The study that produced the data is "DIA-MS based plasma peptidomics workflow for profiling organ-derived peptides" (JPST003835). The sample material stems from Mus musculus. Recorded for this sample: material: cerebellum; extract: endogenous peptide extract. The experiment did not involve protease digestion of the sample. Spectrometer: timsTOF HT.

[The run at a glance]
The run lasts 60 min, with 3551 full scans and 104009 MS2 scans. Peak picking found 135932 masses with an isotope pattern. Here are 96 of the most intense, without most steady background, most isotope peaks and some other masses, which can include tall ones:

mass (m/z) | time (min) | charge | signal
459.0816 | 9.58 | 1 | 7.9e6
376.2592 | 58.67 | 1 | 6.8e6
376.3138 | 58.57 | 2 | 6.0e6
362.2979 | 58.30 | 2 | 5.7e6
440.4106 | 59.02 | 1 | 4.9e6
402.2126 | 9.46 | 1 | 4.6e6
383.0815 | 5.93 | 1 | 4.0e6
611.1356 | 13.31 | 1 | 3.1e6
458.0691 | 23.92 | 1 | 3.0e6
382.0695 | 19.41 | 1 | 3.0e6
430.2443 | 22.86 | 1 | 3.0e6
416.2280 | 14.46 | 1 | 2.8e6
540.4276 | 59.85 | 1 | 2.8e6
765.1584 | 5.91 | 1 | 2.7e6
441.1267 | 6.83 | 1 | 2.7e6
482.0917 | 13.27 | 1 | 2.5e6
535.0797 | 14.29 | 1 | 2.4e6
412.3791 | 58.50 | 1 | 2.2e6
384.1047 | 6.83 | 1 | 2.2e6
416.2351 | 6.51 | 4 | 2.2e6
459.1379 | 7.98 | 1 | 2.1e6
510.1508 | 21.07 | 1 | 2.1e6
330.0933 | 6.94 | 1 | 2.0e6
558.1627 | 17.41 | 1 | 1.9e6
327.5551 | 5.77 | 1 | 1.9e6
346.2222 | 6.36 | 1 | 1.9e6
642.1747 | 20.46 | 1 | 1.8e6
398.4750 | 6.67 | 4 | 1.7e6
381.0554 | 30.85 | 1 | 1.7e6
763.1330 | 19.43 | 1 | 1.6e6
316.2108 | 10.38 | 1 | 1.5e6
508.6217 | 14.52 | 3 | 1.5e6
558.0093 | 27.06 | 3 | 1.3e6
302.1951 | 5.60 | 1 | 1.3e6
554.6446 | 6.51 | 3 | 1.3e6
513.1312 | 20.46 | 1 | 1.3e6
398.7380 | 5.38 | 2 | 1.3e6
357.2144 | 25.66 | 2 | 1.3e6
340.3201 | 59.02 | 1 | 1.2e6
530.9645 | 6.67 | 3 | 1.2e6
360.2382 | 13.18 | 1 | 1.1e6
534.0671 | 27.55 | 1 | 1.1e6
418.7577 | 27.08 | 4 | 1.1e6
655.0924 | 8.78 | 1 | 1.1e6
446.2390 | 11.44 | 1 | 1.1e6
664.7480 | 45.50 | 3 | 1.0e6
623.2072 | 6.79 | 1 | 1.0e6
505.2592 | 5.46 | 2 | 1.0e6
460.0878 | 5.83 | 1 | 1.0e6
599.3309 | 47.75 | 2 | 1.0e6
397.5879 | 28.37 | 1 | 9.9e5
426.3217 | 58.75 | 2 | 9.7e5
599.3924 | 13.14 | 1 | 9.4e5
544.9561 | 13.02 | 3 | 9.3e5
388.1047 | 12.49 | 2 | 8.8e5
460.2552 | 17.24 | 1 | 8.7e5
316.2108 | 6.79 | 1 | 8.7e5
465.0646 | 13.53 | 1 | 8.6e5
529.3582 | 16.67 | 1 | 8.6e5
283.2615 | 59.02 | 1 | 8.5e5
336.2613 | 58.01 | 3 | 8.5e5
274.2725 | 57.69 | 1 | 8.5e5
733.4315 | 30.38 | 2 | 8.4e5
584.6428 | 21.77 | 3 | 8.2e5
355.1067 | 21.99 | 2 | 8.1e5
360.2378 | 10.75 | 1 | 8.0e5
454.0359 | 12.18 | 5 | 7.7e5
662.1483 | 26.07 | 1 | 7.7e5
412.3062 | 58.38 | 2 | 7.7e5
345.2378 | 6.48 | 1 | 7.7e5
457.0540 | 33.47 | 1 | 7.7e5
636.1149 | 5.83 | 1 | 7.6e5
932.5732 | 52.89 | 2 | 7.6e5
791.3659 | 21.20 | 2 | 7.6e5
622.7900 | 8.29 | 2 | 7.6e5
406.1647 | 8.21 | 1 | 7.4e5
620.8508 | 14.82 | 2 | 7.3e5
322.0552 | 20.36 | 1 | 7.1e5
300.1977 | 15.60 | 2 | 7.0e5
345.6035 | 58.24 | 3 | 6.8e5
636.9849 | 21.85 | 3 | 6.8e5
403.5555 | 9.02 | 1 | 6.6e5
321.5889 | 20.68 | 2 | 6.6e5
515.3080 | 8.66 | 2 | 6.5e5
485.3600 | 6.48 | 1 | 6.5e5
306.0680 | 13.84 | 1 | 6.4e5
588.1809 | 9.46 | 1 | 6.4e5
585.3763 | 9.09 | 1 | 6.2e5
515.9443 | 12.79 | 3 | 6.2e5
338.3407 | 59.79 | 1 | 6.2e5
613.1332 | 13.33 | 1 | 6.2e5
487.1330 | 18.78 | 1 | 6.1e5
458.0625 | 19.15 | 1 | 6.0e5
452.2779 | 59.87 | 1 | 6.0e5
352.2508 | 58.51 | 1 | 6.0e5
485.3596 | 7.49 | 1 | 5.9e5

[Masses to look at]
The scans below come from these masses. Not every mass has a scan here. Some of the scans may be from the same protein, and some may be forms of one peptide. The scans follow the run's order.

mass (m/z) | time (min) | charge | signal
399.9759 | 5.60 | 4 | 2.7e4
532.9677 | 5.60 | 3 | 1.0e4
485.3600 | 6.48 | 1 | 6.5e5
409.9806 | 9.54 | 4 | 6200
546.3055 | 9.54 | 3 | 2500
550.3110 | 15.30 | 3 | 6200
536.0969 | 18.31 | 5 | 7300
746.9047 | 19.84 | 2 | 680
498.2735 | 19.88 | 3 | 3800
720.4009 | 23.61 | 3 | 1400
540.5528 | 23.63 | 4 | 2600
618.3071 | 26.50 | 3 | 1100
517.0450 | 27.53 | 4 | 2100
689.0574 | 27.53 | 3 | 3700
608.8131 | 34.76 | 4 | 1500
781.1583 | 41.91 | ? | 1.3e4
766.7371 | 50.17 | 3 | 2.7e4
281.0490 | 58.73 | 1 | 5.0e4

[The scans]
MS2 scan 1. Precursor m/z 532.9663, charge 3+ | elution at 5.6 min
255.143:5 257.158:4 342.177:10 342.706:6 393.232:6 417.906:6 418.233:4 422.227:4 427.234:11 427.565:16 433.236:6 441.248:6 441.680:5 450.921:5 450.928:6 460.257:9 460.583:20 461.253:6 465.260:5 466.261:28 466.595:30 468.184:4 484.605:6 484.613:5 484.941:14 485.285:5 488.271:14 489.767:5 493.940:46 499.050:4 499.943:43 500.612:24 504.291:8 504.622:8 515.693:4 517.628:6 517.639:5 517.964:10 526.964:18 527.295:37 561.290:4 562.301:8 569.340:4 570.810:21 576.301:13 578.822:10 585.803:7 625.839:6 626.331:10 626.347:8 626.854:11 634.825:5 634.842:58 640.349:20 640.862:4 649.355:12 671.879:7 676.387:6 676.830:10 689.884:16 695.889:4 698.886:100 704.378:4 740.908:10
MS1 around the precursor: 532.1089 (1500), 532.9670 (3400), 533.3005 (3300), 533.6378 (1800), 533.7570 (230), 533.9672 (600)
Best candidate: SIKQARESQKVSHV
ID confidence: 99%
Source protein: Protein FAM110B (Fam110b, Q8C739)
Ion assignments: y2 (255.143), y3 (342.177), b6^2 (342.706), y4 (441.248), y12^3 (466.261), y12^3+i (466.595), precursor-H2O^3 (526.964), precursor-NH3^3 (527.295), y10-NH3^2 (562.301), y5 (569.340), y10^2 (570.810), b10^2 (578.822), y11-H2O^2 (625.839), y11-NH3^2 (626.331), y11^2 (634.842), b12^2 (671.879), y12-H2O^2 (689.884), y12^2 (698.886)

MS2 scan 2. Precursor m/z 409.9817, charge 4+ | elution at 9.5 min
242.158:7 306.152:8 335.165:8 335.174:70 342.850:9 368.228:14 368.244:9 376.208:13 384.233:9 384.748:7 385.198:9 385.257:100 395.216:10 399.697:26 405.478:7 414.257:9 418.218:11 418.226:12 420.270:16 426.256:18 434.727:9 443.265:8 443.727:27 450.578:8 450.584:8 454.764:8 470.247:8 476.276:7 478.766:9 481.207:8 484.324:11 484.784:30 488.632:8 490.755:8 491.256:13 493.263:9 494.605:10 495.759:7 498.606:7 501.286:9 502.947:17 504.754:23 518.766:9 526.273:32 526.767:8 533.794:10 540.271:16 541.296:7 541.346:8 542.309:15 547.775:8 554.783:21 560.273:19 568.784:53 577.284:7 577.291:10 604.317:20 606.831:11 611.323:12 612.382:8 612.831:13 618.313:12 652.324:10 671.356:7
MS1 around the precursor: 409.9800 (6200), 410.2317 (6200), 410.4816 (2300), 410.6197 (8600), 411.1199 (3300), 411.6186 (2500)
Best candidate: (+42.01)-ARRQDEARAGVPLR
ID confidence: 99%
Source protein: Ganglioside-induced differentiation-associated protein 1 (Gdap1, O88741)
Ion assignments: a2 (242.158), b5^2 (335.174), y3-NH3 (368.228), internal RAGV (384.233), y7^2 (384.748), b10^3 (385.198), y3 (385.257), b6^2 (399.697), precursor-H2O^4 (405.478), b11^3 (418.218), y8^2 (420.270), b3 (426.256), b12^3 (450.578), y9-NH3^2 (476.276), y4 (484.324), y9^2 (484.784), b8-NH3^2 (504.754), y10-NH3^2 (533.794), b9-NH3^2 (540.271), y5 (541.346), b10-NH3^2 (568.784), b10^2 (577.291), y6 (612.382), b11-NH3^2 (618.313), b5-NH3 (652.324)

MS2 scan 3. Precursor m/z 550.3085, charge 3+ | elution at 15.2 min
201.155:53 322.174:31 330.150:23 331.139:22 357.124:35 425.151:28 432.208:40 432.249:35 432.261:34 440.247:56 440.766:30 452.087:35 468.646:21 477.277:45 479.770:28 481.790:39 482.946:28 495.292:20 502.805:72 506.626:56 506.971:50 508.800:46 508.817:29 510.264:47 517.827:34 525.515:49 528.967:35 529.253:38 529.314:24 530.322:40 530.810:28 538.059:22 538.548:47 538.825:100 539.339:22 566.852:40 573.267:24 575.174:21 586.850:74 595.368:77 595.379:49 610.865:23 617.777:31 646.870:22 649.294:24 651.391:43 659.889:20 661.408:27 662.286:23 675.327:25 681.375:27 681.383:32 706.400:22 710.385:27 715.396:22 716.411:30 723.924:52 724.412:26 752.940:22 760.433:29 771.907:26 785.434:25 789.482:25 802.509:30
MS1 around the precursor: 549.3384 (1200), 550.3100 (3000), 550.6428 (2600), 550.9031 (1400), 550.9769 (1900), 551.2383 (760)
Best candidate: MAQELPVPGRARAPR
ID confidence: 90%
Source protein: Receptor-type tyrosine-protein phosphatase-like N (Ptprn, Q60673)
Ion assignments: y8-NH3^2 (432.249), y8^2 (440.766), y9-NH3^2 (481.790), y13^3 (482.946), y14^3 (506.626), y10^2 (538.825), b5 (573.267), y11-NH3^2 (586.850), y11^2 (595.368), y12^2 (659.889), y13^2 (723.924)

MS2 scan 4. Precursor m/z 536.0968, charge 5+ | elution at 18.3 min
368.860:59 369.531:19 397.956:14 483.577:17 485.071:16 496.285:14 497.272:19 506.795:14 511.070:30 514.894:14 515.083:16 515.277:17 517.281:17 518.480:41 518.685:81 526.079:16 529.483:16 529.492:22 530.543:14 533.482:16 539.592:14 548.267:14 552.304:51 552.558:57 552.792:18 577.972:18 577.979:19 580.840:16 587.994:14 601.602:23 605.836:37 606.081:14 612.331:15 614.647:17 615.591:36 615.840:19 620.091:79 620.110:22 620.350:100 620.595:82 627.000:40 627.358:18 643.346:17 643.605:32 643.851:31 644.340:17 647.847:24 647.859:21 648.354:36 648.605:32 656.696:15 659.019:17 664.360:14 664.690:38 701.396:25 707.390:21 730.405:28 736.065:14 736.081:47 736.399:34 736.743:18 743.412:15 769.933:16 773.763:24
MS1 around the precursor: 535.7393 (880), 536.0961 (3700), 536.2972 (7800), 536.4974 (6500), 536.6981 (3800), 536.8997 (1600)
Best candidate: unassigned

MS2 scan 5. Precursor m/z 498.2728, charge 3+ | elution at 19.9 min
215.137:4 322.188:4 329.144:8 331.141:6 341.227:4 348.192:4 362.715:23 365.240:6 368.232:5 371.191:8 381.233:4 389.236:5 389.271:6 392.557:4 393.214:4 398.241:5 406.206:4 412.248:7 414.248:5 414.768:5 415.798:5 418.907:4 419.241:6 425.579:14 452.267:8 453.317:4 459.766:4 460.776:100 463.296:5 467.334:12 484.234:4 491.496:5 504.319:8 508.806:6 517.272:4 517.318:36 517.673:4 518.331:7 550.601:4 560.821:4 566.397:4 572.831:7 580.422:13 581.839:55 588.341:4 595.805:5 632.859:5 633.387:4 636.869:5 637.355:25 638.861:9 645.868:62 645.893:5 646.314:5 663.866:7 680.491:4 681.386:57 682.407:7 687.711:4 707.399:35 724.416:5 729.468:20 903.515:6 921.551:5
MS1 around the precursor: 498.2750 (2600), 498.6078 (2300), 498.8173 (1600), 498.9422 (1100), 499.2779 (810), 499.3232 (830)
Compared with scan 3, this peptide measures about 156.11 Da lighter. Shifted by that mass, divided by the ion's charge: scan 3's y8^2 to 362.715 (y7^2 here), y10^2 to 460.776 (y9^2 here), y11^2 to 517.318 (y10^2 here), y12^2 to 581.839 (y11^2 here), y13^2 to 645.868 (y12^2 here).
Best candidate: MAQELPVPGRARAP
ID confidence: 99%
Source protein: Receptor-type tyrosine-protein phosphatase-like N (Ptprn, Q60673)
Ion assignments: internal AQE (329.144), b3 (331.141), y7^2 (362.715), internal QEL (371.191), y8^2 (412.248), y4 (414.248), y9-NH3^2 (452.267), y9^2 (460.776), y10-NH3^2 (508.806), y10^2 (517.318), y11-H2O^2 (572.831), y11^2 (581.839), y12-H2O^2 (636.869), y12-NH3^2 (637.355), y12^2 (645.868), y13^2 (681.386), y7-NH3 (707.399), y7 (724.416), y9-NH3 (903.515)

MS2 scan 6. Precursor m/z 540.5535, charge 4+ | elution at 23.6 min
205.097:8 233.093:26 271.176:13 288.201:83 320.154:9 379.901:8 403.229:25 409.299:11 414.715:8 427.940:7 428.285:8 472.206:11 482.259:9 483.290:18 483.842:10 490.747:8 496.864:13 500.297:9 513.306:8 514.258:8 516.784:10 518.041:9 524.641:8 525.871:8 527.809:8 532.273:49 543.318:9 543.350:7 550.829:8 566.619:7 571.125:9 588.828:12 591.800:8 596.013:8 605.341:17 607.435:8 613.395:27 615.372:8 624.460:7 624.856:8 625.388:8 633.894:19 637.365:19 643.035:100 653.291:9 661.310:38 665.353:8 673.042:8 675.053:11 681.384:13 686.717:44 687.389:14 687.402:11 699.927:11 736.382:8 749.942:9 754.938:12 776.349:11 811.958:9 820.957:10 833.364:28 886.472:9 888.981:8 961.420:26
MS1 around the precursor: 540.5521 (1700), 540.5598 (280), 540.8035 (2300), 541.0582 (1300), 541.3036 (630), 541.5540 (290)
Best candidate: TMLLRIKKTIQGDEEDLR
ID confidence: 99%
Source protein: Alpha-soluble NSF attachment protein (Napa, Q9DB05)
Ion assignments: a2 (205.097), b2 (233.093), y2-NH3 (271.176), y2 (288.201), y3 (403.229), y8-H2O^2 (472.206), b13^3 (500.297), y4-H2O (514.258), y4 (532.273), b14^3 (543.318), b9^2 (543.350), y15^3 (605.341), b5 (615.372), y16^3 (643.035), y5 (661.310), y17^3 (686.717), b13^2 (749.942), y6 (776.349), y7 (833.364), y8 (961.420)

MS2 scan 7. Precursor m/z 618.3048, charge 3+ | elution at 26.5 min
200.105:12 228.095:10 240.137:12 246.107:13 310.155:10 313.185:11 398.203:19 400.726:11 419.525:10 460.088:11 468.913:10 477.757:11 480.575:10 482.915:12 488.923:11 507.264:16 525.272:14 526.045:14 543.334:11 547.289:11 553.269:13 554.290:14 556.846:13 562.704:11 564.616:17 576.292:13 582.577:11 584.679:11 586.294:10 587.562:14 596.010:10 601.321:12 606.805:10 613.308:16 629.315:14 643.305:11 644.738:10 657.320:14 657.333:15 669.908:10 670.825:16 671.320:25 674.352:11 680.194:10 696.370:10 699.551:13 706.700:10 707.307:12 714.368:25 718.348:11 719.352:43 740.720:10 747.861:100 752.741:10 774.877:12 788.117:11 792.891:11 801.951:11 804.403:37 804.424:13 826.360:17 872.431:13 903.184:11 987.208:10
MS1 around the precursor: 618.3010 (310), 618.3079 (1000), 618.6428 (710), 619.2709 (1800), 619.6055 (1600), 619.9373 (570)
Best candidate: SGTLGPGATATLGRMHYY
ID confidence: 90%
Source protein: Protein eva-1 homolog B (Eva1b, Q8K2Y3)
Ion assignments: b3-H2O (228.095), b3 (246.107), b5-H2O (398.203), y12^2 (670.825), y13^2 (719.352), y14^2 (747.861), y15^2 (804.403), y6 (826.360)

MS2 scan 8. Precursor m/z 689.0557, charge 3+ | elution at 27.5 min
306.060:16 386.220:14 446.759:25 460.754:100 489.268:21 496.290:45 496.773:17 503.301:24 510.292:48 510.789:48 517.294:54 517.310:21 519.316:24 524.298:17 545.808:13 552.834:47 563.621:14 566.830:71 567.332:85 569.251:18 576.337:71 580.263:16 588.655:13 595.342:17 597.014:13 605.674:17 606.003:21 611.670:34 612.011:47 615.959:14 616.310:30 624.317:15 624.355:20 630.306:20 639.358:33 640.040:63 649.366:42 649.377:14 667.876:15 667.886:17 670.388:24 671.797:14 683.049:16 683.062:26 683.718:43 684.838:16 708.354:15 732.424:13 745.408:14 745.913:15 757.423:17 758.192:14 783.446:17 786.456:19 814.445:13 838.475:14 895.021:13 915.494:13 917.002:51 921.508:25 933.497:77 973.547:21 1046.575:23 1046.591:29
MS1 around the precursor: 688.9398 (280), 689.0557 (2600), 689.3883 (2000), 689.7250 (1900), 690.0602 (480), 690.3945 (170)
Best candidate: MREYKLVVLGSGGVGKSALT
ID confidence: 99%
Source protein: Ras-related protein Rap-1A (Rap1a, P62835) (or a close relative)
Ion assignments: y9-H2O^2 (386.220), b7^2 (460.754), b8^2 (510.292), b8^2+i (510.789), y5 (519.316), b9^2 (566.830), b9^2+i (567.332), y6 (576.337), b4 (580.263), b10^2 (595.342), y15-H2O^2 (670.388), precursor-H2O^3 (683.049), b5 (708.354), y8 (732.424), b14^2 (745.408), b14^2+i (745.913), y11-H2O (915.494), b18^2 (917.002), y11 (933.497), b19^2 (973.547), y12 (1046.591)

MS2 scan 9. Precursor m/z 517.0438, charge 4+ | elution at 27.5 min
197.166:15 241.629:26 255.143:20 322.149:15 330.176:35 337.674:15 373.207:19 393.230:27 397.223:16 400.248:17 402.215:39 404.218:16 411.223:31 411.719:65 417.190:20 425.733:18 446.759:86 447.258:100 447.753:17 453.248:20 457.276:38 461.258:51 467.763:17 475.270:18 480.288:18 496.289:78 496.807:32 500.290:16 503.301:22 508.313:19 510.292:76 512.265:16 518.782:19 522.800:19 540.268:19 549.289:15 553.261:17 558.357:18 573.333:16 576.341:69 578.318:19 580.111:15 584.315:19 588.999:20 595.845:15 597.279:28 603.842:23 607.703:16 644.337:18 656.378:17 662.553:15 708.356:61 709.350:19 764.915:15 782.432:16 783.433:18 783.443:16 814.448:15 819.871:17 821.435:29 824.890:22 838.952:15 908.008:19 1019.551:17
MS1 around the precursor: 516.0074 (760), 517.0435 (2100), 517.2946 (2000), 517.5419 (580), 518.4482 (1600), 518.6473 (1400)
The same neutral mass as scan 8, at another charge and at about the same time. The peaks in common include scan 8's b5, b8^2 and y6.
Best candidate: MREYKLVVLGSGGVGKSALT
ID confidence: 90%
Source protein: Ras-related protein Rap-1A (Rap1a, P62835) (or a close relative)
Ion assignments: y4-H2O (373.207), b10^3 (397.223), b6-H2O^2 (402.215), b6^2 (411.223), b3 (417.190), b8^2 (510.292), y13^2 (573.333), y6 (576.341), b5 (708.356), b15-H2O^2 (764.915), b6 (821.435), b18-H2O^2 (908.008), b8 (1019.551)

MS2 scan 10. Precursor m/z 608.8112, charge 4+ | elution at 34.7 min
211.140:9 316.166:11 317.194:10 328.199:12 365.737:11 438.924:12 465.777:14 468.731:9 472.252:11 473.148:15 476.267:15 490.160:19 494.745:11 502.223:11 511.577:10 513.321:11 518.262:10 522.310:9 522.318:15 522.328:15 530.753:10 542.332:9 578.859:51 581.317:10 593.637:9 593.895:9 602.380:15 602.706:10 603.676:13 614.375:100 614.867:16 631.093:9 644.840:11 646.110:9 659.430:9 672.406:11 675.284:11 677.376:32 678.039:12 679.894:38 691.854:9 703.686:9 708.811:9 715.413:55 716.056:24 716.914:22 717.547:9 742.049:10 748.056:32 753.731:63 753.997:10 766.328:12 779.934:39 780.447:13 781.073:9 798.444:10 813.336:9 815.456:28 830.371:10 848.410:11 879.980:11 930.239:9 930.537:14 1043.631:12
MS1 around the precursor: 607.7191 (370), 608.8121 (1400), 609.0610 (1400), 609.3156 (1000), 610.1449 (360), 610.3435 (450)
Best candidate: (+42.01)-MDNSGKQAEAMALLAEAERKVK
ID confidence: 99%
Source protein: Alpha-soluble NSF attachment protein (Napa, Q9DB05)
Ion assignments: internal KQA (328.199), y6^2 (365.737), y8^2 (465.777), b4 (490.160), y9^2 (522.318), y10^2 (578.859), y11^2 (614.375), y5 (659.430), b6 (675.284), y19^3 (677.376), y12^2 (679.894), y13^2 (715.413), y21^3 (753.731), y14^2 (779.934), y15^2 (815.456), y8 (930.537), y9 (1043.631)

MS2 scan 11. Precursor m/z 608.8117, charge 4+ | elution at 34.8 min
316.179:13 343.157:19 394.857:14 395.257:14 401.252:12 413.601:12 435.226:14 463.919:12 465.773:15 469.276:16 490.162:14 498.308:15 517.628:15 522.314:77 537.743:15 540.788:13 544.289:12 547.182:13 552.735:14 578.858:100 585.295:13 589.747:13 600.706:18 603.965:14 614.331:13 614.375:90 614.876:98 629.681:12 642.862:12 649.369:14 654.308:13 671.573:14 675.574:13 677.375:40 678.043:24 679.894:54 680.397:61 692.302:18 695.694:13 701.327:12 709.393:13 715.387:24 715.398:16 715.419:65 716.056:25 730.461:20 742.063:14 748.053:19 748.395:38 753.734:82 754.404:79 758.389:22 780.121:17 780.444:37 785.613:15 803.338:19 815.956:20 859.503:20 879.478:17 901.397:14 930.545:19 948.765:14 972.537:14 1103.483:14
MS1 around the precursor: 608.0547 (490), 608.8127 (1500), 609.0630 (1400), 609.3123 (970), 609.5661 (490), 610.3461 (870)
The same precursor as scan 10 and at about the same time. The peaks in common include that scan's y8^2, y9^2, y10^2, y11^2, y12^2, y13^2, y19^3 and y21^3.
Best candidate: (+42.01)-MDNSGKQAEAMALLAEAERKVK
ID confidence: 99%
Source protein: Alpha-soluble NSF attachment protein (Napa, Q9DB05)
Ion assignments: y8^2 (465.773), b4 (490.162), y9^2 (522.314), b5 (547.182), y10^2 (578.858), y11^2 (614.375), y11^2+i (614.876), y19^3 (677.375), y12^2 (679.894), y12^2+i (680.397), y20^3 (715.387), y13^2 (715.419), y6 (730.461), y21^3 (753.734), b7 (803.338), y7 (859.503), y16^2 (879.478), y8 (930.545)

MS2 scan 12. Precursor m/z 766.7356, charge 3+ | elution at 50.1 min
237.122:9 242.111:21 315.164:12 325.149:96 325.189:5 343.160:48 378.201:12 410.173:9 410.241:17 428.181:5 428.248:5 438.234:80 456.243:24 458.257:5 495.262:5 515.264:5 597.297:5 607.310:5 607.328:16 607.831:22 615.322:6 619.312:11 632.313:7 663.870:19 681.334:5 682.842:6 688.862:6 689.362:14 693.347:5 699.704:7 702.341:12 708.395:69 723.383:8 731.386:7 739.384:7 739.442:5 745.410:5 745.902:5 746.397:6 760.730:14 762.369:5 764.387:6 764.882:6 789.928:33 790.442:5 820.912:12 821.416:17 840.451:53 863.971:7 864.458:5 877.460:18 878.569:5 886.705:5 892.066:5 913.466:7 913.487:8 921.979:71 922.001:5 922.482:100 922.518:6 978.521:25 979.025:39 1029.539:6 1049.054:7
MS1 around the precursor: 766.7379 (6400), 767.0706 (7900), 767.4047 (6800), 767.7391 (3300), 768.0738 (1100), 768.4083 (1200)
Best candidate: (+42.01)-AAGTLYTYPENWRAFKALIA
ID confidence: 90%
Source protein: Elongation factor 1-gamma (Eef1g, Q9D8N0)
Ion assignments: b3 (242.111), a4 (315.164), b4-H2O (325.149), b4 (343.160), internal TLY (378.201), internal YTY-H2O (410.173), internal YTY (428.181), a5 (428.248), b5-H2O (438.234), b5 (456.243), b6 (619.312), b7-H2O (702.341), y12^2 (708.395), precursor-H2O^3 (760.730), y13^2 (789.928), y14^2 (840.451), y15-NH3^2 (913.466), y15^2 (921.979), y15^2+i (922.482), y16^2 (978.521), y16^2+i (979.025), y18-NH3^2 (1049.054)

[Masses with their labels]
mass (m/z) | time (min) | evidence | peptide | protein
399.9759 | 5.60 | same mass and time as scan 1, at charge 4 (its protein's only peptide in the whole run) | SIKQARESQKVSHV | Fam110b (rests on one peptide)
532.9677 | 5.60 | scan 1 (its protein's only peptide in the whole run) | SIKQARESQKVSHV | Fam110b (rests on one peptide)
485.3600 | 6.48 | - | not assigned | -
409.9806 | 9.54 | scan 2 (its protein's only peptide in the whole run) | (+42.01)-ARRQDEARAGVPLR | Gdap1 (rests on one peptide)
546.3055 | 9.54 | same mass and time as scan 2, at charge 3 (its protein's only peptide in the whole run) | (+42.01)-ARRQDEARAGVPLR | Gdap1 (rests on one peptide)
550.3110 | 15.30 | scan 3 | MAQELPVPGRARAPR | Ptprn
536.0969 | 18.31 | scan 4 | not assigned | -
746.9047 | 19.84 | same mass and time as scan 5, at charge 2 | MAQELPVPGRARAP | Ptprn
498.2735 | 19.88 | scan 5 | MAQELPVPGRARAP | Ptprn
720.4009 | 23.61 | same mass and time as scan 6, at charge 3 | TMLLRIKKTIQGDEEDLR | Napa
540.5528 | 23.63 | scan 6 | TMLLRIKKTIQGDEEDLR | Napa
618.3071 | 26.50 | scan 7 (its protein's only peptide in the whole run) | SGTLGPGATATLGRMHYY | Eva1b (rests on one peptide)
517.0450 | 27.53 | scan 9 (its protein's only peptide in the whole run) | MREYKLVVLGSGGVGKSALT | Rap1a (or a close relative) (rests on one peptide)
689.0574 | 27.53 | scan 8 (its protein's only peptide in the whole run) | MREYKLVVLGSGGVGKSALT | Rap1a (or a close relative) (rests on one peptide)
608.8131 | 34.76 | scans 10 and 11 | (+42.01)-MDNSGKQAEAMALLAEAERKVK | Napa
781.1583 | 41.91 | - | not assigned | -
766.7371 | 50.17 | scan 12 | (+42.01)-AAGTLYTYPENWRAFKALIA | Eef1g
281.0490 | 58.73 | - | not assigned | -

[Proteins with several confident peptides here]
- Scans 3 and 5: 2 peptides of Receptor-type tyrosine-protein phosphatase-like N (Ptprn, Q60673). These scans cover residues 281-295 of its 979 residues.
- Scans 6, 10 and 11: 2 peptides of Alpha-soluble NSF attachment protein (Napa, Q9DB05). These scans cover residues 1-22 and 278-295 of its 295 residues.